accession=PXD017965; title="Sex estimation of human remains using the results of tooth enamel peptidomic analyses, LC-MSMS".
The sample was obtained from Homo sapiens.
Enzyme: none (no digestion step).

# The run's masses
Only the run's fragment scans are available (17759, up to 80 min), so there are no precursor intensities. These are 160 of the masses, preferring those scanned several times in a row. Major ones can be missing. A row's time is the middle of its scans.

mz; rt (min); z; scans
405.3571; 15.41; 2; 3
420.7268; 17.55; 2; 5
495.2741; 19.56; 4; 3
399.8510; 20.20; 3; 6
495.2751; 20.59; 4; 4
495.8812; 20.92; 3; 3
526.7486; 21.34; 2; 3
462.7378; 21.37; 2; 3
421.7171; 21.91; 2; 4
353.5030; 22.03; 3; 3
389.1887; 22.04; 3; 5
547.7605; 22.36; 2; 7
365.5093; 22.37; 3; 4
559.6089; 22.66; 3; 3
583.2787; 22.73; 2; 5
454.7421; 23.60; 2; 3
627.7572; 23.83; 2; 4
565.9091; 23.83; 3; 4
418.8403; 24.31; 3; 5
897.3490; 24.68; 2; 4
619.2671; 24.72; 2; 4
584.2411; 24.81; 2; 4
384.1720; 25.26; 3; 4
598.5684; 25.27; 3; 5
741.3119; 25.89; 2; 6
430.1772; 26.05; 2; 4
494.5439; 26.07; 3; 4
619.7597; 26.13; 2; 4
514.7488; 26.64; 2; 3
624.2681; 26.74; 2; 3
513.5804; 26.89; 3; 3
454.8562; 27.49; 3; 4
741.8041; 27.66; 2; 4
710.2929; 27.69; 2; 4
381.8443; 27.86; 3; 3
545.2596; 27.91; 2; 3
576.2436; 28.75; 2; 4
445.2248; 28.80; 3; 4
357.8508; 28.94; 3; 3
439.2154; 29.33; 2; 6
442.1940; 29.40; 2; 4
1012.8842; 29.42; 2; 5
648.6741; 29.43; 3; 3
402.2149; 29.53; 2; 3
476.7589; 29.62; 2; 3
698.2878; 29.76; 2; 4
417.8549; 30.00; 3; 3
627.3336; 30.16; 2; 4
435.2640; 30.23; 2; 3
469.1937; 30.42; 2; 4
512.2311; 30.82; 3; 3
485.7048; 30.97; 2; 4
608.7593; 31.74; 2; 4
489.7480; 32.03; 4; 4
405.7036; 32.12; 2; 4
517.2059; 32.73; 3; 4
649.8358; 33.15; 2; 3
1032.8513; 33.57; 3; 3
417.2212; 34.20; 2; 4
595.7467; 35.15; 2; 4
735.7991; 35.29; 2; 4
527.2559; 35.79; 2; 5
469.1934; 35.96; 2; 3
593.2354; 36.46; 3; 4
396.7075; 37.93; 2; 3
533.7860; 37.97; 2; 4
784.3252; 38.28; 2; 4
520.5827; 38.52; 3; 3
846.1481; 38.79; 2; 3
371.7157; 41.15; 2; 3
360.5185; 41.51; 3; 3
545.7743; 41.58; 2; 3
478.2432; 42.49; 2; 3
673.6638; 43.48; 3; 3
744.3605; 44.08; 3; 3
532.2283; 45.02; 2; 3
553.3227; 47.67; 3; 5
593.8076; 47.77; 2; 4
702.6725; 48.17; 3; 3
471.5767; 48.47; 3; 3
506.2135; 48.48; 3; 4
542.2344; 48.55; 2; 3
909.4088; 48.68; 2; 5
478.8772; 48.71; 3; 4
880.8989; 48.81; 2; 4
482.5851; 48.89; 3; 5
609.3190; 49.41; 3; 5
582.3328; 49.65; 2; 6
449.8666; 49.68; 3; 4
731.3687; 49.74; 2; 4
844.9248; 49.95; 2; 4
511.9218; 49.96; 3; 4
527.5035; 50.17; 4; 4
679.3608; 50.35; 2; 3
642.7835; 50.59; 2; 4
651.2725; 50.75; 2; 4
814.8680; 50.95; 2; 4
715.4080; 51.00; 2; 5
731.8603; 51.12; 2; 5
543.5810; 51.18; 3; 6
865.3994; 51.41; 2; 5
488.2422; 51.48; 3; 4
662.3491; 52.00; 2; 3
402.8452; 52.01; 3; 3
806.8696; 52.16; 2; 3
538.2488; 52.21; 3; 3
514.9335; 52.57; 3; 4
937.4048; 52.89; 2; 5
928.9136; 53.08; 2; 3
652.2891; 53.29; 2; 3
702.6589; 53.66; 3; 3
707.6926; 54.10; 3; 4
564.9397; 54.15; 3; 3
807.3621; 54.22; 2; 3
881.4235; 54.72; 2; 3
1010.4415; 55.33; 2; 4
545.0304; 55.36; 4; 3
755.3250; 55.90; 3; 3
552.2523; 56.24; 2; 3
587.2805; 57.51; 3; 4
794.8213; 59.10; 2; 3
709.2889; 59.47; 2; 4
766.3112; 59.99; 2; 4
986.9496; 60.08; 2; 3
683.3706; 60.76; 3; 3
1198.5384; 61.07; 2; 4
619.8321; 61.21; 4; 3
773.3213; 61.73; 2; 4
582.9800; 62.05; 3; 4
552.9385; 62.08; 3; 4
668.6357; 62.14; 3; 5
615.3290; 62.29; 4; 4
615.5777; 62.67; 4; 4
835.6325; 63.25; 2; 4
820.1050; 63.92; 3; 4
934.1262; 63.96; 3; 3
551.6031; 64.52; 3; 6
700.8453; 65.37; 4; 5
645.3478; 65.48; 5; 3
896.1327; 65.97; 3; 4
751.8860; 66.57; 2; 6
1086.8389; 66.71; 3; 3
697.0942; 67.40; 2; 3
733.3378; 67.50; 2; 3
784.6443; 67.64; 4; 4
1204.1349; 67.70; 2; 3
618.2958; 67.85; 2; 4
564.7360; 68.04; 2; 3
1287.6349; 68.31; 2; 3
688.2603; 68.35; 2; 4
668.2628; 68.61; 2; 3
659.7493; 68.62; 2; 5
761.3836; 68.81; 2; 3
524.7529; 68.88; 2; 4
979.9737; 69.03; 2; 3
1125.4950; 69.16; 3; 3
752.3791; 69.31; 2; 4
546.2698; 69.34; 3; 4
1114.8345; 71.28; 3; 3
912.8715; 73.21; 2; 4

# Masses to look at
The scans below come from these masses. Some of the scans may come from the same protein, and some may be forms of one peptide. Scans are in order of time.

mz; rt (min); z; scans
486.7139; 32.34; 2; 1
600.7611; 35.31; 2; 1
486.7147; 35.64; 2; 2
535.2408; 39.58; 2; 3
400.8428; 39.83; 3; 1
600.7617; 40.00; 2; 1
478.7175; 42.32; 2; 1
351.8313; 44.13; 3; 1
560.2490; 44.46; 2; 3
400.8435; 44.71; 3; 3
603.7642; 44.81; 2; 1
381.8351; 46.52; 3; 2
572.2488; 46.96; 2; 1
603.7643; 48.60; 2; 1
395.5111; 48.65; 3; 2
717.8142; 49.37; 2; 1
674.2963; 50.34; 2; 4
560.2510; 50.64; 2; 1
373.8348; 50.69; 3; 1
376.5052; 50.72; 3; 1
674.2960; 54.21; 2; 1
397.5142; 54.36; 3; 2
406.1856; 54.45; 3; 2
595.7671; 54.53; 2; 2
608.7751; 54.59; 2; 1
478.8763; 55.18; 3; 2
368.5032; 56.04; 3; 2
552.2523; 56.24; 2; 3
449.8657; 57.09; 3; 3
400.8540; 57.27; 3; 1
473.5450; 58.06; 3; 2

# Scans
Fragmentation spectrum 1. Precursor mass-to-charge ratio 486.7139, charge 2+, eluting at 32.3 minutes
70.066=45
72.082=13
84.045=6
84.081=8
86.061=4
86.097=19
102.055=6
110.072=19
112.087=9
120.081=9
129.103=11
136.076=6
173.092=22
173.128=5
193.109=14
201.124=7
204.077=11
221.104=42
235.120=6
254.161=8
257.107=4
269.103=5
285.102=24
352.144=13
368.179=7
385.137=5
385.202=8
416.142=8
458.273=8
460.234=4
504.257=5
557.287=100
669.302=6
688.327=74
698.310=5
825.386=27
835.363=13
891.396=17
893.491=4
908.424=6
Peaks accounted for: 70.066 -> P immonium, 110.072 -> H immonium, 112.087 -> R-NH3 immonium, 173.092 -> y2, 221.104 -> b2-CH4SO, 254.161 -> PR internal, 257.107 -> a2, 285.102 -> b2, 352.144 -> b3-CH4SO, 385.202 -> MPR internal, 416.142 -> b3, 460.234 -> y4, 557.287 -> y5, 669.302 -> b5, 688.327 -> y6, 825.386 -> y7
Peptide: M(+15.99)HMPRMPG
Confidence in the match: 99%
Protein: Enamelin (ENAM, Q9NRM1)

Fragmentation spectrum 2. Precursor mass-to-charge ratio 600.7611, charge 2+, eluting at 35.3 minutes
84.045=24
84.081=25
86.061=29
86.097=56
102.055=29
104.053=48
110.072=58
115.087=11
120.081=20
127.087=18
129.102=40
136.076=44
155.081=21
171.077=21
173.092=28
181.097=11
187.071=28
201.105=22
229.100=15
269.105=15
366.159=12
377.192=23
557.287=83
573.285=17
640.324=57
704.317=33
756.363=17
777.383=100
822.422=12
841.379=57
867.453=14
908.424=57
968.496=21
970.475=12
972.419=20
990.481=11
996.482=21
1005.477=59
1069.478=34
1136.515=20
Peaks accounted for: 104.053 -> M immonium, 110.072 -> H immonium, 155.081 -> y2-H2O, 173.092 -> y2, 201.105 -> a2, 229.100 -> b2, 366.159 -> PMH internal, 557.287 -> y5, 640.324 -> y6-CH4SO, 704.317 -> y6, 777.383 -> y7-CH4SO, 841.379 -> y7, 908.424 -> y8-CH4SO, 972.419 -> y8, 1005.477 -> y9-CH4SO, 1069.478 -> y9
Peptide: MPMHM(+15.99)PRMPG
Confidence in the match: 70%
Could also be: MPMHMPRM(+15.99)PG - 30%
The peaks do not settle the modification site.
Protein: Enamelin (ENAM, Q9NRM1)

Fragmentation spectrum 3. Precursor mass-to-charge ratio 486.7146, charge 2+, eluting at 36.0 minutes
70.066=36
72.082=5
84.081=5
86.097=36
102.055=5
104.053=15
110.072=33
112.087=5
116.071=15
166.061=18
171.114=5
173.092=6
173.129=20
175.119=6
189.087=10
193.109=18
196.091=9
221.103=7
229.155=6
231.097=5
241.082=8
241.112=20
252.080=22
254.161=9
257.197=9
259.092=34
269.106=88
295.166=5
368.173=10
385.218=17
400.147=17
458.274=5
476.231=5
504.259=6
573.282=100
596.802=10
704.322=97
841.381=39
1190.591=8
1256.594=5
Peaks accounted for: 70.066 -> P immonium, 104.053 -> M immonium, 110.072 -> H immonium, 112.087 -> R-NH3 immonium, 173.092 -> y2, 241.112 -> a2, 254.161 -> PR internal, 269.106 -> b2, 400.147 -> b3, 476.231 -> y4, 573.282 -> y5, 704.322 -> y6, 841.381 -> y7
Peptide: MHMPRM(+15.99)PG
Confidence in the match: 99%
Protein: Enamelin (ENAM, Q9NRM1)

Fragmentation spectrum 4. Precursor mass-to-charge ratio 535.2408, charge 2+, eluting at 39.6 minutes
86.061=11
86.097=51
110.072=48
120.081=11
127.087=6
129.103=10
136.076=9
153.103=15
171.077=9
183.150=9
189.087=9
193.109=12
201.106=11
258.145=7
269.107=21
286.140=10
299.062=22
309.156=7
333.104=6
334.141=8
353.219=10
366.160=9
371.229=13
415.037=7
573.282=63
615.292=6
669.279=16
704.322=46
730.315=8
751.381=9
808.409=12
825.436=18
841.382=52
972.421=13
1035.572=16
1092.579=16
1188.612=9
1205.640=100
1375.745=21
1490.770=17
Against scan 3, this peptide measures about 97.05 Da heavier. The peaks in common include scan 3's y5, y6 and y7. Moved by the same mass: scan 3's b2 to 366.160 (b3 here).
Peaks accounted for: 110.072 -> H immonium, 171.077 -> y2-H2O, 189.087 -> y2, 201.106 -> a2, 366.160 -> b3, 573.282 -> y5, 704.322 -> y6, 841.382 -> y7, 972.421 -> y8
Peptide: PMHMPRMP(+15.99)G
Confidence in the match: 50%
Could also be: PMHMPRM(+15.99)PG - 45%
The peaks do not settle the modification site.
Protein: Enamelin (ENAM, Q9NRM1)

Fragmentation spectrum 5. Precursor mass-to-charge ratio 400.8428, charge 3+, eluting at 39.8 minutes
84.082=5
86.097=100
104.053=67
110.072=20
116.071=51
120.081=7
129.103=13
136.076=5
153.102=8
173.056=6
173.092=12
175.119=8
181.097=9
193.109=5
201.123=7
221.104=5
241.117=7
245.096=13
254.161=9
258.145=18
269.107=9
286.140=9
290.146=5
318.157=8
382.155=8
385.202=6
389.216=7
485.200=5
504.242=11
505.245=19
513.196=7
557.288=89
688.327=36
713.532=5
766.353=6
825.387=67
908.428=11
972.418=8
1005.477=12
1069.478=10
Against scan 1, the neutral mass is about 228.09 Da heavier. The peaks in common include scan 1's y2, y5, y6 and y7. Moved by the same mass: that scan's b2 to 513.196 (b4 here).
Peaks accounted for: 104.053 -> M immonium, 110.072 -> H immonium, 173.092 -> y2, 181.097 -> b2-CH4SO, 245.096 -> b2, 254.161 -> PR internal, 269.107 -> MH internal, 385.202 -> MPR internal, 485.200 -> a4, 513.196 -> b4, 557.288 -> y5, 688.327 -> y6, 825.387 -> y7
Peptide: M(+15.99)PMHMPRMPG
Confidence in the match: 90%
Could also be: MPM(+15.99)HMPRMPG - 5%
The peaks do not settle the modification site.
Protein: Enamelin (ENAM, Q9NRM1)

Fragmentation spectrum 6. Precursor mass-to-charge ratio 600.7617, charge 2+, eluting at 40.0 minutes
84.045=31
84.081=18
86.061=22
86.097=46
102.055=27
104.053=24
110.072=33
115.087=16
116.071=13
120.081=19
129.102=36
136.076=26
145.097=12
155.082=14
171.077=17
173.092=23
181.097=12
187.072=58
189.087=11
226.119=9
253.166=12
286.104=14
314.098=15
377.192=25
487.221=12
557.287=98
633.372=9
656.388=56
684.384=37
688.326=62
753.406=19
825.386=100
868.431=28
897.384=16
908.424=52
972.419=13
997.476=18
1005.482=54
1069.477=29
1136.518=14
The same neutral mass as scan 5, in a different charge state and at about the same time. A modification may sit on another residue here, which would move the fragments between the two sites. The peaks in common include that scan's y2, y5, y6 and y7.
Peaks accounted for: 104.053 -> M immonium, 110.072 -> H immonium, 155.082 -> y2-H2O, 173.092 -> y2, 557.287 -> y5, 688.326 -> y6, 825.386 -> y7, 897.384 -> b7, 908.424 -> y8-CH4SO, 972.419 -> y8, 1005.482 -> y9-CH4SO, 1069.477 -> y9
Peptide: MPM(+15.99)HMPRMPG
Confidence in the match: 98%
Protein: Enamelin (ENAM, Q9NRM1)

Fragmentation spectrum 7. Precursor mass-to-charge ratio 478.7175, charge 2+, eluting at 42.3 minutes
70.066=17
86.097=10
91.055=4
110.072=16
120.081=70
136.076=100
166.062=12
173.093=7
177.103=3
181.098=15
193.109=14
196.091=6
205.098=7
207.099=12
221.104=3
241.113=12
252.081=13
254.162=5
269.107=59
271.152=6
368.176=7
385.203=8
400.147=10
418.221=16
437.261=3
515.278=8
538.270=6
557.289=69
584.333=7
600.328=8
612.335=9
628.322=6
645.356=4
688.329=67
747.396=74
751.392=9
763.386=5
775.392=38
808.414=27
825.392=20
Compared with scan 1, the neutral mass is about 15.99 Da lighter. Recurring here: scan 1's y2, y5, y6 and y7. Moved by the same mass: that scan's b2 to 269.107, b3 to 400.147.
Peaks accounted for: 70.066 -> P immonium, 110.072 -> H immonium, 173.093 -> y2, 241.113 -> a2, 269.107 -> b2, 385.203 -> MPR internal, 400.147 -> b3, 557.289 -> y5, 688.329 -> y6, 825.392 -> y7
Peptide: MHMPRMPG
Confidence in the match: 98%
Protein: Enamelin (ENAM, Q9NRM1)

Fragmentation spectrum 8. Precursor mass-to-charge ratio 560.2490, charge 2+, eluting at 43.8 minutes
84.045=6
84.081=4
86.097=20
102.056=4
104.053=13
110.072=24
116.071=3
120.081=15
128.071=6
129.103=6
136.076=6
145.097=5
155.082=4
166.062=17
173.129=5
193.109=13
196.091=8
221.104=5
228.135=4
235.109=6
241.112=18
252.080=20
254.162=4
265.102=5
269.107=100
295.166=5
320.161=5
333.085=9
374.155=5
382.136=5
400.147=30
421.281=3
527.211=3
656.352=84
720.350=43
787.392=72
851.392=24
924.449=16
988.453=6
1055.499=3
Compared with scan 3, the neutral mass is about 147.07 Da heavier. Shared peaks include that scan's b2 and b3. Moved by the same mass: scan 3's y2 to 320.161 (y3 here), y5 to 720.350 (y6 here), y6 to 851.392 (y7 here), y7 to 988.453 (y8 here).
Peaks accounted for: 104.053 -> M immonium, 110.072 -> H immonium, 120.081 -> F immonium, 155.082 -> PG internal, 241.112 -> a2, 254.162 -> PR internal, 269.107 -> b2, 320.161 -> y3, 382.136 -> b3-H2O, 400.147 -> b3, 656.352 -> y6-CH4SO, 720.350 -> y6, 787.392 -> y7-CH4SO, 851.392 -> y7, 924.449 -> y8-CH4SO, 988.453 -> y8
Peptide: MHMPRM(+15.99)PGF
Confidence in the match: 99%
Protein: Enamelin (ENAM, Q9NRM1)

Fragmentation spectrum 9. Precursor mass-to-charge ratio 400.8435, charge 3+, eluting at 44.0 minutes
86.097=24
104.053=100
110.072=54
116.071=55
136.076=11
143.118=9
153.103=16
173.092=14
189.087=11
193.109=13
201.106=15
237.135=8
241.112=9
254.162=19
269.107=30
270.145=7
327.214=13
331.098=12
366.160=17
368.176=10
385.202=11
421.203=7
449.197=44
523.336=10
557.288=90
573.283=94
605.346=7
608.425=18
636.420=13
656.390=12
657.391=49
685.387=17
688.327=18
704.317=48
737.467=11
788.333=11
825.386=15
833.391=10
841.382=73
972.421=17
Peaks accounted for: 104.053 -> M immonium, 110.072 -> H immonium, 173.092 -> y2, 201.106 -> a2, 366.160 -> HMP internal, 385.202 -> MPR internal, 449.197 -> b7 2+, 557.288 -> y5, 688.327 -> y6, 825.386 -> y7, 833.391 -> b7-CH4SO, 972.421 -> y8
Peptide: MPM(+15.99)HMPRMPG
Confidence in the match: 40%
Could also be: MPMHM(+15.99)PRMPG - 25%; MPMHMPRM(+15.99)PG - 20%; M(+15.99)PMHMPRMPG - 10%
The peaks do not settle the modification site.
Protein: Enamelin (ENAM, Q9NRM1)

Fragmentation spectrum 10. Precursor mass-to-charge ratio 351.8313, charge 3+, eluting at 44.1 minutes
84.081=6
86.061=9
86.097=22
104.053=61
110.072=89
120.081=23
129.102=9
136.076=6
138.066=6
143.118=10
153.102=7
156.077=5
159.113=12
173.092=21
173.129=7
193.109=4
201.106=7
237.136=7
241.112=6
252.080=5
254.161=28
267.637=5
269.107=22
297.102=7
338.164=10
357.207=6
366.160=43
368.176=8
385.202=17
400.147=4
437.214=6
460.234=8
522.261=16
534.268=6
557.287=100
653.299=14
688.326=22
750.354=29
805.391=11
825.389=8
Relative to scan 7, the neutral mass is about 97.05 Da heavier. Recurring here: that scan's y2, y5, y6 and y7. Shifted by that mass: scan 7's b2 to 366.160 (b3 here).
Peaks accounted for: 104.053 -> M immonium, 110.072 -> H immonium, 173.092 -> y2, 201.106 -> a2, 241.112 -> MH-CO internal, 254.161 -> PR internal, 269.107 -> MH internal, 338.164 -> a3, 366.160 -> b3, 385.202 -> MPR internal, 400.147 -> MHM internal, 460.234 -> y4, 522.261 -> HMPR internal, 557.287 -> y5, 688.326 -> y6, 750.354 -> b6, 825.389 -> y7
Peptide: PMHMPRMPG
Confidence in the match: 99%
Protein: Enamelin (ENAM, Q9NRM1)

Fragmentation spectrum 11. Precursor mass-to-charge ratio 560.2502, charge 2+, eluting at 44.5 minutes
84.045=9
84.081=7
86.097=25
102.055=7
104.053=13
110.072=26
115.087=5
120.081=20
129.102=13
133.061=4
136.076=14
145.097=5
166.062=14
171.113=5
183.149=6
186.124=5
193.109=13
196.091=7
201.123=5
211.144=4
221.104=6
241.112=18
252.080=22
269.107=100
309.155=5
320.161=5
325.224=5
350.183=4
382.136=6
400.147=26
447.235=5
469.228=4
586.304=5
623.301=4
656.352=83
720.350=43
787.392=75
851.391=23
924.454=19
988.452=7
Same precursor as scan 8. Recurring here: that scan's b2, b3, y3, y6, y7 and y8.
Peaks accounted for: 104.053 -> M immonium, 110.072 -> H immonium, 120.081 -> F immonium, 241.112 -> a2, 269.107 -> b2, 320.161 -> y3, 382.136 -> b3-H2O, 400.147 -> b3, 623.301 -> y5, 656.352 -> y6-CH4SO, 720.350 -> y6, 787.392 -> y7-CH4SO, 851.391 -> y7, 924.454 -> y8-CH4SO, 988.452 -> y8
Peptide: MHMPRM(+15.99)PGF
Confidence in the match: 99%
Protein: Enamelin (ENAM, Q9NRM1)

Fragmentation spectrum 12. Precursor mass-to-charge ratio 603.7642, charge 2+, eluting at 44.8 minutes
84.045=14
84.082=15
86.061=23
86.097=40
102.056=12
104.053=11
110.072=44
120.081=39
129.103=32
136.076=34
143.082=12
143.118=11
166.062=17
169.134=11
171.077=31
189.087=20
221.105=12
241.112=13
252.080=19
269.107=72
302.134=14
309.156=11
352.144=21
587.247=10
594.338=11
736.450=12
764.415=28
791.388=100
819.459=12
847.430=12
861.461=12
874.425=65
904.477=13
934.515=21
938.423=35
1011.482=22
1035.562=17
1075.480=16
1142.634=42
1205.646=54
Relative to scan 11, the neutral mass is about 87.03 Da heavier. The peaks in common include scan 11's b2. Shifted by that mass: scan 11's y7 to 938.423 (y8 here), y8 to 1075.480 (y9 here).
Peaks accounted for: 104.053 -> M immonium, 110.072 -> H immonium, 120.081 -> F immonium, 241.112 -> a2, 269.107 -> b2, 352.144 -> b3-CH4SO, 791.388 -> y7, 874.425 -> y8-CH4SO, 938.423 -> y8, 1011.482 -> y9-CH4SO, 1075.480 -> y9
Peptide: MHM(+15.99)PRMPGFS
Confidence in the match: 85%
Protein: Enamelin (ENAM, Q9NRM1)

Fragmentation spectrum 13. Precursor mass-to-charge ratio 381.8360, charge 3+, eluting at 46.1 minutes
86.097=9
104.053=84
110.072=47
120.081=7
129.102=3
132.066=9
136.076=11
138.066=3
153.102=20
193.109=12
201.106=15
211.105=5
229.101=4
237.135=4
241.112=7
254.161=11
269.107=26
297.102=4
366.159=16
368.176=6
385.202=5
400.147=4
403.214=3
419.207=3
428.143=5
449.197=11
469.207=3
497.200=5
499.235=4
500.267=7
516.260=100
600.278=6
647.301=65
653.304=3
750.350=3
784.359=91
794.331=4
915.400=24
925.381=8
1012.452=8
Peaks accounted for: 104.053 -> M immonium, 110.072 -> H immonium, 201.106 -> a2, 229.101 -> b2, 241.112 -> MH-CO internal, 254.161 -> PR internal, 269.107 -> MH internal, 366.159 -> PMH internal, 385.202 -> MPR internal, 400.147 -> MHM internal, 419.207 -> y3, 469.207 -> a4, 497.200 -> b4, 499.235 -> y4-NH3, 516.260 -> y4, 647.301 -> y5, 750.350 -> PMHMPR internal, 784.359 -> y6, 915.400 -> y7, 1012.452 -> y8
Peptide: MPMHMPRM(+15.99)P
Confidence in the match: 95%
Protein: Enamelin (ENAM, Q9NRM1)

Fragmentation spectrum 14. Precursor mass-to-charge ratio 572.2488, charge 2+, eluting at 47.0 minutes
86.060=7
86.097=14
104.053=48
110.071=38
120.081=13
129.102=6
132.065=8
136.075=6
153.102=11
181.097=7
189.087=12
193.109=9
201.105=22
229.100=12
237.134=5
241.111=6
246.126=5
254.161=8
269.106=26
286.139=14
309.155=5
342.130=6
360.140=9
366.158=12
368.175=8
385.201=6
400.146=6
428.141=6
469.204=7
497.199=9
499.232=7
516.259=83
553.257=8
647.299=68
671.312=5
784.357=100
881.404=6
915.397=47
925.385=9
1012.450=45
The same neutral mass as scan 13, at another charge. Shared peaks include scan 13's b2, b4, y4, y5, y6, y7 and y8.
Peaks accounted for: 104.053 -> M immonium, 110.071 -> H immonium, 201.105 -> a2, 229.100 -> b2, 241.111 -> MH-CO internal, 254.161 -> PR internal, 269.106 -> MH internal, 342.130 -> b3-H2O, 360.140 -> b3, 366.158 -> PMH internal, 385.201 -> MPR internal, 400.146 -> MHM internal, 469.204 -> a4, 497.199 -> b4, 499.232 -> y4-NH3, 516.259 -> y4, 647.299 -> y5, 784.357 -> y6, 915.397 -> y7, 1012.450 -> y8
Peptide: MPMHMPRM(+15.99)P
Confidence in the match: 99%
Protein: Enamelin (ENAM, Q9NRM1)

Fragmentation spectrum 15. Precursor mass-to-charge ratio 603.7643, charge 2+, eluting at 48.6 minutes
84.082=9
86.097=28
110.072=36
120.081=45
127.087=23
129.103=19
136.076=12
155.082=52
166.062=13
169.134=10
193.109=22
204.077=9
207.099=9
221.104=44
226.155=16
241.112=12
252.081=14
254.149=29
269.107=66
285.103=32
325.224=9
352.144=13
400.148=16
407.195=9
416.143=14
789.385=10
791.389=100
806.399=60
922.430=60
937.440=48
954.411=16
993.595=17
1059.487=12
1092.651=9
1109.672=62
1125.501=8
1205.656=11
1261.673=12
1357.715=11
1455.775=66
Compared with scan 1, the neutral mass is about 234.10 Da heavier. Shared peaks include scan 1's b2 and b3. Moved by the same mass: scan 1's y2 to 407.195 (y4 here), y5 to 791.389 (y7 here), y6 to 922.430 (y8 here), y7 to 1059.487 (y9 here).
Peaks accounted for: 110.072 -> H immonium, 120.081 -> F immonium, 221.104 -> b2-CH4SO, 285.103 -> b2, 352.144 -> b3-CH4SO, 407.195 -> y4, 416.143 -> b3, 791.389 -> y7, 922.430 -> y8, 954.411 -> b8, 1059.487 -> y9
Peptide: M(+15.99)HMPRMPGFS
Confidence in the match: 95%
Protein: Enamelin (ENAM, Q9NRM1)

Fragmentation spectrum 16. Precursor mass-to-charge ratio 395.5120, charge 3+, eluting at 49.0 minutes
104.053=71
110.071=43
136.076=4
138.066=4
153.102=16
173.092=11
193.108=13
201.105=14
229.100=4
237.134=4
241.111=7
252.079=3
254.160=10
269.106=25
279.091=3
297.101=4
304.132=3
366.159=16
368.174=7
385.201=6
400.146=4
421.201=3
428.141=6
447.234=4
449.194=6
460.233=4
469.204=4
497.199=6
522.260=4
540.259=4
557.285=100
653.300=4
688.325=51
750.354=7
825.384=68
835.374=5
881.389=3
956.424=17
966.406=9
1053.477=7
Relative to scan 5, the neutral mass is about 15.99 Da lighter. The peaks in common include scan 5's y2, y5, y6 and y7. Moved by the same mass: that scan's b2 to 229.100, b4 to 497.199.
Peaks accounted for: 104.053 -> M immonium, 110.071 -> H immonium, 173.092 -> y2, 201.105 -> a2, 229.100 -> b2, 241.111 -> MH-CO internal, 254.160 -> PR internal, 269.106 -> MH internal, 304.132 -> y3, 366.159 -> PMH internal, 385.201 -> MPR internal, 400.146 -> MHM internal, 460.233 -> y4, 469.204 -> a4, 497.199 -> b4, 522.260 -> HMPR internal, 540.259 -> y5-NH3, 557.285 -> y5, 688.325 -> y6, 750.354 -> PMHMPR internal, 825.384 -> y7, 881.389 -> b7, 956.424 -> y8, 1053.477 -> y9
Peptide: MPMHMPRMPG
Confidence in the match: 99%
Protein: Enamelin (ENAM, Q9NRM1)

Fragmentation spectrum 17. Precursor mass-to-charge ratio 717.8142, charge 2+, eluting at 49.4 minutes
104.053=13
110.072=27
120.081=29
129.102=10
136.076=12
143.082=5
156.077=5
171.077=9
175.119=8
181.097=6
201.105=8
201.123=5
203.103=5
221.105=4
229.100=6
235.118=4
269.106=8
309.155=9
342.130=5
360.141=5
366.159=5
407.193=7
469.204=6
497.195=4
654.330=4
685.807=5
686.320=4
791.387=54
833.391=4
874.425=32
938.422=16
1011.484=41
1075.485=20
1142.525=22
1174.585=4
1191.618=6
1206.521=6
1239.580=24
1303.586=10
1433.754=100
Against scan 12, the neutral mass is about 228.10 Da heavier. Recurring here: that scan's y7, y8 and y9. Shifted by that mass: scan 12's b2 to 497.195 (b4 here).
Peaks accounted for: 104.053 -> M immonium, 110.072 -> H immonium, 120.081 -> F immonium, 201.105 -> a2, 229.100 -> b2, 342.130 -> b3-H2O, 360.141 -> b3, 366.159 -> PMH internal, 407.193 -> y4, 469.204 -> a4, 497.195 -> b4, 685.807 -> precursor-CH4SO 2+, 791.387 -> y7, 833.391 -> b7-CH4SO, 874.425 -> y8-CH4SO, 938.422 -> y8, 1011.484 -> y9-CH4SO, 1075.485 -> y9, 1142.525 -> y10-CH4SO, 1206.521 -> y10, 1239.580 -> y11-CH4SO, 1303.586 -> y11
Peptide: MPMHM(+15.99)PRMPGFS
Confidence in the match: 98%
Protein: Enamelin (ENAM, Q9NRM1)

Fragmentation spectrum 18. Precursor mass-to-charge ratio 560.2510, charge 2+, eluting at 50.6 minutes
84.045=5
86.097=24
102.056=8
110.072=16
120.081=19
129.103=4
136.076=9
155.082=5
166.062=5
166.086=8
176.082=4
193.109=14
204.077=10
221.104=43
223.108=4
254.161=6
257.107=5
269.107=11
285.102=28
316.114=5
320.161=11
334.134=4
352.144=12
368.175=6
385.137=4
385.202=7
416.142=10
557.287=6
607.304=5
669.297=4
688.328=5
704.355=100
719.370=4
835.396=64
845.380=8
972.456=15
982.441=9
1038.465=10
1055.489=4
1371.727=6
Relative to scan 15, this peptide measures about 87.03 Da lighter. The peaks in common include that scan's b2 and b3. Moved by the same mass: that scan's y4 to 320.161 (y3 here), y7 to 704.355 (y6 here), y8 to 835.396 (y7 here), y9 to 972.456 (y8 here).
Peaks accounted for: 110.072 -> H immonium, 120.081 -> F immonium, 155.082 -> PG internal, 166.086 -> y1, 221.104 -> b2-CH4SO, 223.108 -> y2, 254.161 -> PR internal, 257.107 -> a2, 269.107 -> HM internal, 285.102 -> b2, 320.161 -> y3, 352.144 -> b3-CH4SO, 385.202 -> MPR internal, 416.142 -> b3, 607.304 -> y5, 669.297 -> b5, 704.355 -> y6, 835.396 -> y7, 972.456 -> y8
Peptide: M(+15.99)HMPRMPGF
Confidence in the match: 99%
Protein: Enamelin (ENAM, Q9NRM1)

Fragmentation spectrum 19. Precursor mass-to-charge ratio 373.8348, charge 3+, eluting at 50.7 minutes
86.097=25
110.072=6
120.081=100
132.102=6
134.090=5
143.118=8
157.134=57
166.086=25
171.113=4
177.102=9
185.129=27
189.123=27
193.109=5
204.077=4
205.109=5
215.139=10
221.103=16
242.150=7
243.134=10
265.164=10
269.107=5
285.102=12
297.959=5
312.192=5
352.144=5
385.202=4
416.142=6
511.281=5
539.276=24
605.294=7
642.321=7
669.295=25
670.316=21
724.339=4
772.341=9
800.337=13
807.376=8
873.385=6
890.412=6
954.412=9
The same neutral mass as scan 18, at another charge and at about the same time. Shared peaks include scan 18's b2, b3, b5 and y1.
Peaks accounted for: 110.072 -> H immonium, 120.081 -> F immonium, 166.086 -> y1, 221.103 -> b2-CH4SO, 285.102 -> b2, 352.144 -> b3-CH4SO, 385.202 -> MPR internal, 416.142 -> b3, 539.276 -> PRMPG internal, 605.294 -> b5-CH4SO, 669.295 -> b5, 772.341 -> a6, 800.337 -> b6, 890.412 -> b8-CH4SO, 954.412 -> b8
Peptide: M(+15.99)HMPRMPGF
Confidence in the match: 65%
Could also be: MHM(+15.99)PRMPGF - 35%
The peaks do not settle the modification site.
Protein: Enamelin (ENAM, Q9NRM1)

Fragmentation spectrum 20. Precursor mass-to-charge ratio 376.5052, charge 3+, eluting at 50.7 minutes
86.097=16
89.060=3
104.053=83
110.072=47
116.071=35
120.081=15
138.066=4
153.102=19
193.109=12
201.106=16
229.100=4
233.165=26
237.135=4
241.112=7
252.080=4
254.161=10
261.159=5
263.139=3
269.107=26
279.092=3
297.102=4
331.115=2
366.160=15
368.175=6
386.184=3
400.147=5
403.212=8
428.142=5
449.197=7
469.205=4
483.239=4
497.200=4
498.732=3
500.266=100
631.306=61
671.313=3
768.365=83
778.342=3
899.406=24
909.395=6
Against scan 14, the neutral mass is about 15.99 Da lighter. Recurring here: that scan's b2 and b4. Moved by the same mass: scan 14's y4 to 500.266, y5 to 631.306, y6 to 768.365, y7 to 899.406.
Peaks accounted for: 104.053 -> M immonium, 110.072 -> H immonium, 116.071 -> y1, 201.106 -> a2, 229.100 -> b2, 241.112 -> MH-CO internal, 254.161 -> PR internal, 269.107 -> MH internal, 366.160 -> PMH internal, 386.184 -> y3-NH3, 400.147 -> MHM internal, 403.212 -> y3, 469.205 -> a4, 483.239 -> y4-NH3, 497.200 -> b4, 498.732 -> y8 2+, 500.266 -> y4, 631.306 -> y5, 768.365 -> y6, 899.406 -> y7
Peptide: MPMHMPRMP
Confidence in the match: 99%
Protein: Enamelin (ENAM, Q9NRM1)

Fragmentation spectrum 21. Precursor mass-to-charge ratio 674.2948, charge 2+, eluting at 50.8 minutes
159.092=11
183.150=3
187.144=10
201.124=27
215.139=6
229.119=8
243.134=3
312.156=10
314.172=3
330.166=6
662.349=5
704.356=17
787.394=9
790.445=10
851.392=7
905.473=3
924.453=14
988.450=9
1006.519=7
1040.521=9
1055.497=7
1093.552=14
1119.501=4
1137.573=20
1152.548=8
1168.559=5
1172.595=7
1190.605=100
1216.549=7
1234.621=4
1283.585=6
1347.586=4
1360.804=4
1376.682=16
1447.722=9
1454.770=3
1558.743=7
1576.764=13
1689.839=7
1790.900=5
Against scan 17, the neutral mass is about 87.04 Da lighter. Moved by the same mass: that scan's y7 to 704.356 (y6 here), y8 to 851.392 (y7 here), y9 to 988.450 (y8 here), y10 to 1119.501 (y9 here), y11 to 1216.549 (y10 here).
Peaks accounted for: 704.356 -> y6, 787.394 -> y7-CH4SO, 851.392 -> y7, 924.453 -> y8-CH4SO, 988.450 -> y8, 1055.497 -> y9-CH4SO, 1119.501 -> y9, 1152.548 -> y10-CH4SO, 1216.549 -> y10, 1347.586 -> precursor
Peptide: MPMHM(+15.99)PRMPGF
Confidence in the match: 90%
Protein: Enamelin (ENAM, Q9NRM1)

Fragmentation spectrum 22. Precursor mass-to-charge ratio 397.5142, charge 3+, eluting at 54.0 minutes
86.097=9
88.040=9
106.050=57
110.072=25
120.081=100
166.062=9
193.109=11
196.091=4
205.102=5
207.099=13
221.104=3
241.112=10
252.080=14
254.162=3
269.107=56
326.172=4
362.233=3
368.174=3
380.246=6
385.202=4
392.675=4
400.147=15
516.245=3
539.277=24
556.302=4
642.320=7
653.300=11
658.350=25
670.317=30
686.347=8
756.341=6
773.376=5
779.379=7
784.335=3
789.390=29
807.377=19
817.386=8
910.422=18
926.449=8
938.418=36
Against scan 15, the neutral mass is about 15.99 Da lighter. Moved by the same mass: scan 15's b2 to 269.107, b3 to 400.147, b8 to 938.418.
Peaks accounted for: 88.040 -> y1-H2O, 106.050 -> y1, 110.072 -> H immonium, 120.081 -> F immonium, 241.112 -> a2, 254.162 -> PR internal, 269.107 -> b2, 385.202 -> MPR internal, 392.675 -> b6 2+, 400.147 -> b3, 516.245 -> MPRM internal, 539.277 -> PRMPG internal, 653.300 -> b5, 686.347 -> PRMPGF internal, 773.376 -> y7-H2O, 784.335 -> b6, 910.422 -> a8, 938.418 -> b8
Peptide: MHMPRMPGFS
Confidence in the match: 99%
Protein: Enamelin (ENAM, Q9NRM1)

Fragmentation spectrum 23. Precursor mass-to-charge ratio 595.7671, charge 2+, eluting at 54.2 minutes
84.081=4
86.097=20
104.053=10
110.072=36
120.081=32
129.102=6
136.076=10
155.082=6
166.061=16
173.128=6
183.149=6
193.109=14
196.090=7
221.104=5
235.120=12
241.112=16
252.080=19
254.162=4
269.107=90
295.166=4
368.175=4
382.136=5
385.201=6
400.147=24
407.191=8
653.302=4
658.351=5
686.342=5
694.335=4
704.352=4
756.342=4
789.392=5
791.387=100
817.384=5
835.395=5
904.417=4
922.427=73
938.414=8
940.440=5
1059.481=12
Same neutral mass as scan 22, at another charge and at about the same time. The peaks in common include that scan's b2, b3, b5 and b8.
Peaks accounted for: 104.053 -> M immonium, 110.072 -> H immonium, 120.081 -> F immonium, 155.082 -> PG internal, 241.112 -> a2, 254.162 -> PR internal, 269.107 -> b2, 382.136 -> b3-H2O, 385.201 -> MPR internal, 400.147 -> b3, 407.191 -> y4, 653.302 -> b5, 686.342 -> PRMPGF internal, 694.335 -> y6, 791.387 -> y7, 904.417 -> y8-H2O, 922.427 -> y8, 938.414 -> b8, 1059.481 -> y9
Peptide: MHMPRMPGFS
Confidence in the match: 99%
Protein: Enamelin (ENAM, Q9NRM1)

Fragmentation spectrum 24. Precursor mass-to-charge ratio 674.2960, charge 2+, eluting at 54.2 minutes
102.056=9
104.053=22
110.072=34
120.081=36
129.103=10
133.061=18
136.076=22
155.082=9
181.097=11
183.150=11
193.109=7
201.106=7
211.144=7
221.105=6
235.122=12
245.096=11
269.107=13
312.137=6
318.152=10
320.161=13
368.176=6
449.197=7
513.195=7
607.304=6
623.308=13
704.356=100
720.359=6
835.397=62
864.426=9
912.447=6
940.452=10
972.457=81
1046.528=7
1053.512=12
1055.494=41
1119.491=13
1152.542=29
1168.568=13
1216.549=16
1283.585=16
The same precursor as scan 21, but 3 min later. A modification may sit on another residue here, which would move the fragments between the two sites. Shared peaks include scan 21's y6, y9 and y10.
Peaks accounted for: 104.053 -> M immonium, 110.072 -> H immonium, 120.081 -> F immonium, 155.082 -> PG internal, 201.106 -> a2, 245.096 -> PM(+15.99) internal, 269.107 -> HM internal, 312.137 -> b3-CH4SO, 320.161 -> y3, 449.197 -> b7 2+, 513.195 -> b4, 607.304 -> y5, 704.356 -> y6, 835.397 -> y7, 972.457 -> y8, 1055.494 -> y9-CH4SO, 1119.491 -> y9, 1152.542 -> y10-CH4SO, 1216.549 -> y10
Peptide: MPM(+15.99)HMPRMPGF
Confidence in the match: 80%
Could also be: M(+15.99)PMHMPRMPGF - 15%
The peaks do not settle the modification site.
Protein: Enamelin (ENAM, Q9NRM1)

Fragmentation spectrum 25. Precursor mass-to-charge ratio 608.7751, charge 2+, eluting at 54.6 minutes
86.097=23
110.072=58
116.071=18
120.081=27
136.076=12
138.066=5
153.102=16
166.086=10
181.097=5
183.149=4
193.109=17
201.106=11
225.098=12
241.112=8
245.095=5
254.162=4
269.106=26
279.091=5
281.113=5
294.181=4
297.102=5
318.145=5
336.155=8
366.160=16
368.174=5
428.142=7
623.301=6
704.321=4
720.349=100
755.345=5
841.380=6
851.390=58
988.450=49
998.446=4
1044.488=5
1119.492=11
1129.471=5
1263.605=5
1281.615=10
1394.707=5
Against scan 11, the neutral mass is about 97.05 Da heavier. Shared peaks include scan 11's y5, y6, y7 and y8. Shifted by that mass: scan 11's b2 to 366.160 (b3 here).
Peaks accounted for: 110.072 -> H immonium, 120.081 -> F immonium, 166.086 -> y1, 201.106 -> a2, 241.112 -> MH-CO internal, 245.095 -> M(+15.99)P internal, 254.162 -> PR internal, 269.106 -> MH internal, 366.160 -> b3, 623.301 -> y5, 720.349 -> y6, 851.390 -> y7, 988.450 -> y8, 1119.492 -> y9
Peptide: PMHMPRM(+15.99)PGF
Confidence in the match: 75%
Could also be: PMHMPRMP(+15.99)GF - 25%
The peaks do not settle the modification site.
Protein: Enamelin (ENAM, Q9NRM1)

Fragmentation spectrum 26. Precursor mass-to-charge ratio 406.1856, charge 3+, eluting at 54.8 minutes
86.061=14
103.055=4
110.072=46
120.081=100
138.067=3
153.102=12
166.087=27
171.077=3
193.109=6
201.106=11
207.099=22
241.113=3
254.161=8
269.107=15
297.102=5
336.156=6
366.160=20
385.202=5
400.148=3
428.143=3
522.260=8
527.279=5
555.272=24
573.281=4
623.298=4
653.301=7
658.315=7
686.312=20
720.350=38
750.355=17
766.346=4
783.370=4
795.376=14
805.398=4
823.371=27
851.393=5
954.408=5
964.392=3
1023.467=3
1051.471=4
Compared with scan 11, the neutral mass is about 97.05 Da heavier. The peaks in common include scan 11's y5, y6 and y7. Shifted by that mass: scan 11's b2 to 366.160 (b3 here).
Peaks accounted for: 110.072 -> H immonium, 120.081 -> F immonium, 166.087 -> y1, 201.106 -> a2, 241.113 -> MH-CO internal, 254.161 -> PR internal, 269.107 -> MH internal, 366.160 -> b3, 385.202 -> MPR internal, 400.148 -> MHM internal, 522.260 -> HMPR internal, 555.272 -> PRM(+15.99)PG internal, 623.298 -> y5, 720.350 -> y6, 750.355 -> b6, 851.393 -> y7, 1023.467 -> a9, 1051.471 -> b9
Peptide: PMHMPRM(+15.99)PGF
Confidence in the match: 80%
Could also be: PMHMPRMP(+15.99)GF - 15%
The peaks do not settle the modification site.
Protein: Enamelin (ENAM, Q9NRM1)

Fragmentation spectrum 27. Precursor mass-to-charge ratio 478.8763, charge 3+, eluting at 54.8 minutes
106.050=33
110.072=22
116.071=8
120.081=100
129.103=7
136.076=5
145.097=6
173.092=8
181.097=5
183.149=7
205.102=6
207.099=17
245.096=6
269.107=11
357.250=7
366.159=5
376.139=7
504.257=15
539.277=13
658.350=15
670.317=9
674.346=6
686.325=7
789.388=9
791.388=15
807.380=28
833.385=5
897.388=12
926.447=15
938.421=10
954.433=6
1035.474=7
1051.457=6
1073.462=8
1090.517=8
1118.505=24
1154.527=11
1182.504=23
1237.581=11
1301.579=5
Against scan 22, the neutral mass is about 244.09 Da heavier. Recurring here: scan 22's y1. Moved by the same mass: that scan's b5 to 897.388 (b7 here), b8 to 1182.504 (b10 here).
Peaks accounted for: 106.050 -> y1, 110.072 -> H immonium, 120.081 -> F immonium, 181.097 -> b2-CH4SO, 245.096 -> b2, 269.107 -> MH internal, 366.159 -> PMH internal, 376.139 -> b3, 539.277 -> PRMPG internal, 791.388 -> y7, 897.388 -> b7, 1118.505 -> b10-CH4SO, 1182.504 -> b10
Peptide: M(+15.99)PMHMPRMPGFS
Confidence in the match: 55%
Could also be: MPMHM(+15.99)PRMPGFS - 25%; MPM(+15.99)HMPRMPGFS - 10%; MPMHMPRM(+15.99)PGFS - 10%
The peaks do not settle the modification site.
Protein: Enamelin (ENAM, Q9NRM1)

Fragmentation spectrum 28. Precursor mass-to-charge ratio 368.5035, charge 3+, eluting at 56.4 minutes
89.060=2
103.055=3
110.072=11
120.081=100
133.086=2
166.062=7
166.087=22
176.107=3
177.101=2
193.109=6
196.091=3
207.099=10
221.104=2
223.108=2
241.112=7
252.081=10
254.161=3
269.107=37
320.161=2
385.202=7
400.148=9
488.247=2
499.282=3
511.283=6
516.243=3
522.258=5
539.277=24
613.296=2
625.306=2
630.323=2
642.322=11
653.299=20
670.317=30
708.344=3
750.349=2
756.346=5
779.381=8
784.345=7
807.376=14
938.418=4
Compared with scan 8, the neutral mass is about 15.99 Da lighter. The peaks in common include scan 8's b2, b3 and y3.
Peaks accounted for: 110.072 -> H immonium, 120.081 -> F immonium, 166.087 -> y1, 223.108 -> y2, 241.112 -> a2, 254.161 -> PR internal, 269.107 -> b2, 320.161 -> y3, 385.202 -> MPR internal, 400.148 -> b3, 516.243 -> MPRM internal, 522.258 -> HMPR internal, 539.277 -> PRMPG internal, 625.306 -> a5, 653.299 -> b5, 756.346 -> a6, 784.345 -> b6, 938.418 -> b8
Peptide: MHMPRMPGF
Confidence in the match: 99%
Protein: Enamelin (ENAM, Q9NRM1)

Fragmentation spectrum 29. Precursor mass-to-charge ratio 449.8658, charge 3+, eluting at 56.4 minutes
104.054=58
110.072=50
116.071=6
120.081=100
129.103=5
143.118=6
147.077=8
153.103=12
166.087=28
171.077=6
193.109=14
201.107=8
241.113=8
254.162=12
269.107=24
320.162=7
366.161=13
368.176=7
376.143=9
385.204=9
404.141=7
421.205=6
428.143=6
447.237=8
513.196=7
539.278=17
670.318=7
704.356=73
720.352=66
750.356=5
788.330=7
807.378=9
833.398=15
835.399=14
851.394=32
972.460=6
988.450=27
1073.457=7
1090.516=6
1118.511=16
Relative to scan 6, the neutral mass is about 147.07 Da heavier. Shifted by that mass: scan 6's y2 to 320.162 (y3 here), y5 to 704.356 (y6 here), y6 to 835.399 (y7 here), y7 to 972.460 (y8 here).
Peaks accounted for: 104.054 -> M immonium, 110.072 -> H immonium, 120.081 -> F immonium, 166.087 -> y1, 241.113 -> MH-CO internal, 254.162 -> PR internal, 269.107 -> MH internal, 320.162 -> y3, 366.161 -> PMH internal, 376.143 -> b3, 385.204 -> MPR internal, 513.196 -> b4, 539.278 -> PRMPG internal, 704.356 -> y6, 750.356 -> PMHMPR internal, 833.398 -> b7-CH4SO, 835.399 -> y7, 972.460 -> y8, 1118.511 -> b10-CH4SO
Peptide: M(+15.99)PMHMPRMPGF
Confidence in the match: 55%
Could also be: MPM(+15.99)HMPRMPGF - 40%
The peaks do not settle the modification site.
Protein: Enamelin (ENAM, Q9NRM1)

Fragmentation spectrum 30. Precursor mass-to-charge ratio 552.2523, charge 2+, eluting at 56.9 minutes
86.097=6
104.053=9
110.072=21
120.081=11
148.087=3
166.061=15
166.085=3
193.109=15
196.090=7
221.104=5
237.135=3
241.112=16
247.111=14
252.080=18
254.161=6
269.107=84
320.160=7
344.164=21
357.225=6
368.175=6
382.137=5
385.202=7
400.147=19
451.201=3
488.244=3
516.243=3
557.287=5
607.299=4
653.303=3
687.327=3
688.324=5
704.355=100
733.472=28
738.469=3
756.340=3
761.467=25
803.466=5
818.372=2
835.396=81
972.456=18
Same neutral mass as scan 28, at another charge. The peaks in common include scan 28's b2, b3, b5, y1 and y3.
Peaks accounted for: 104.053 -> M immonium, 110.072 -> H immonium, 120.081 -> F immonium, 166.085 -> y1, 241.112 -> a2, 254.161 -> PR internal, 269.107 -> b2, 320.160 -> y3, 344.164 -> y6-NH3 2+, 382.137 -> b3-H2O, 385.202 -> MPR internal, 400.147 -> b3, 451.201 -> y4, 516.243 -> MPRM internal, 607.299 -> y5, 653.303 -> b5, 687.327 -> y6-NH3, 704.355 -> y6, 818.372 -> y7-NH3, 835.396 -> y7, 972.456 -> y8
Peptide: MHMPRMPGF
Confidence in the match: 99%
Protein: Enamelin (ENAM, Q9NRM1)

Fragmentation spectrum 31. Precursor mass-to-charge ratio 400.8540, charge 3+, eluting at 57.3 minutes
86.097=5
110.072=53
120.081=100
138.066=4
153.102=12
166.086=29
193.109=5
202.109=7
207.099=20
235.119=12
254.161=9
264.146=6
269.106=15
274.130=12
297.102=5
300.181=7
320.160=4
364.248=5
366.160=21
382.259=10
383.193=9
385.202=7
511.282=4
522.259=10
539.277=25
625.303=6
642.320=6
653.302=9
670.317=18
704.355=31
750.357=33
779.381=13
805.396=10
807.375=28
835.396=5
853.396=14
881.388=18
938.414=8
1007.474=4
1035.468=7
Relative to scan 30, this peptide measures about 97.05 Da heavier. Shared peaks include scan 30's y1, y3, y6 and y7. Shifted by that mass: that scan's b2 to 366.160 (b3 here), b5 to 750.357 (b6 here).
Peaks accounted for: 110.072 -> H immonium, 120.081 -> F immonium, 166.086 -> y1, 254.161 -> PR internal, 269.106 -> MH internal, 320.160 -> y3, 366.160 -> b3, 385.202 -> MPR internal, 522.259 -> HMPR internal, 539.277 -> PRMPG internal, 704.355 -> y6, 750.357 -> b6, 835.396 -> y7, 853.396 -> a7, 881.388 -> b7, 1007.474 -> a9, 1035.468 -> b9
Peptide: PMHMPRMPGF
Confidence in the match: 99%
Protein: Enamelin (ENAM, Q9NRM1)

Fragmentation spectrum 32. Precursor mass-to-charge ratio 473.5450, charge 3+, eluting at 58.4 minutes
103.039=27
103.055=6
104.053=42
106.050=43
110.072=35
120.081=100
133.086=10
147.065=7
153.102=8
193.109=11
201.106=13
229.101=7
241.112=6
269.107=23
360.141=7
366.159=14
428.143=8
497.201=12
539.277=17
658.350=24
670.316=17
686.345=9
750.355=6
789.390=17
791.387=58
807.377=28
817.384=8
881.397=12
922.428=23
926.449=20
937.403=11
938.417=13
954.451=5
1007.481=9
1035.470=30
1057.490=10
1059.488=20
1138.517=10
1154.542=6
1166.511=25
Compared with scan 17, the neutral mass is about 16.00 Da lighter. Shared peaks include scan 17's b2, b3, b4 and y7. Shifted by that mass: scan 17's y8 to 922.428, y9 to 1059.488.
Peaks accounted for: 104.053 -> M immonium, 106.050 -> y1, 110.072 -> H immonium, 120.081 -> F immonium, 201.106 -> a2, 229.101 -> b2, 241.112 -> MH-CO internal, 269.107 -> MH internal, 360.141 -> b3, 366.159 -> PMH internal, 497.201 -> b4, 539.277 -> PRMPG internal, 686.345 -> PRMPGF internal, 750.355 -> PMHMPR internal, 791.387 -> y7, 881.397 -> b7, 922.428 -> y8, 1059.488 -> y9, 1138.517 -> a10, 1166.511 -> b10
Peptide: MPMHMPRMPGFS
Confidence in the match: 99%
Protein: Enamelin (ENAM, Q9NRM1)

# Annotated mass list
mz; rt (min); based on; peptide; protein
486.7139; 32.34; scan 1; M(+15.99)HMPRMPG; ENAM
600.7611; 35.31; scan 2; MPMHM(+15.99)PRMPG (site uncertain); ENAM
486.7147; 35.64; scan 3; MHMPRM(+15.99)PG; ENAM
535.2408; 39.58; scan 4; PMHMPRMP(+15.99)G (site uncertain); ENAM
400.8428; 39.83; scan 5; M(+15.99)PMHMPRMPG (site uncertain); ENAM
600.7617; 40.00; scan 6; MPM(+15.99)HMPRMPG; ENAM
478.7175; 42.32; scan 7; MHMPRMPG; ENAM
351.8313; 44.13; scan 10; PMHMPRMPG; ENAM
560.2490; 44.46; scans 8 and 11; MHMPRM(+15.99)PGF; ENAM
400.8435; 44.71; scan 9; MPM(+15.99)HMPRMPG (site uncertain); ENAM
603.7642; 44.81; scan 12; MHM(+15.99)PRMPGFS; ENAM
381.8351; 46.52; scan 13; MPMHMPRM(+15.99)P; ENAM
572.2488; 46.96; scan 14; MPMHMPRM(+15.99)P; ENAM
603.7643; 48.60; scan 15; M(+15.99)HMPRMPGFS; ENAM
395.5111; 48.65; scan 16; MPMHMPRMPG; ENAM
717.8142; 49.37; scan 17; MPMHM(+15.99)PRMPGFS; ENAM
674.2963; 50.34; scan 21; MPMHM(+15.99)PRMPGF; ENAM
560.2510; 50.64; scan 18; M(+15.99)HMPRMPGF; ENAM
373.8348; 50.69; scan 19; M(+15.99)HMPRMPGF (site uncertain); ENAM
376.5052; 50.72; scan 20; MPMHMPRMP; ENAM
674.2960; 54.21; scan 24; MPM(+15.99)HMPRMPGF (site uncertain); ENAM
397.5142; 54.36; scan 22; MHMPRMPGFS; ENAM
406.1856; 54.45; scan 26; PMHMPRM(+15.99)PGF (site uncertain); ENAM
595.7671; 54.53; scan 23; MHMPRMPGFS; ENAM
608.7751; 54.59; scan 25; PMHMPRM(+15.99)PGF (site uncertain); ENAM
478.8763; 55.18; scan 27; M(+15.99)PMHMPRMPGFS (site uncertain); ENAM
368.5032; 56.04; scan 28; MHMPRMPGF; ENAM
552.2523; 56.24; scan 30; MHMPRMPGF; ENAM
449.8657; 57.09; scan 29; M(+15.99)PMHMPRMPGF (site uncertain); ENAM
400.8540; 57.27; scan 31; PMHMPRMPGF; ENAM
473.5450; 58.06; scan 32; MPMHMPRMPGFS; ENAM

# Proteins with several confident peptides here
- Scans 1, 2, 3, 4, 5, 6, 7, 8, 9, 10, 11, 12, 13, 14, 15, 16, 17, 18, 19, 20, 21, 22, 23, 24, 25, 26, 27, 28, 29, 30, 31 and 32: 9 peptides of Enamelin (ENAM, Q9NRM1). These scans cover residues 40-51 of its 1142 residues.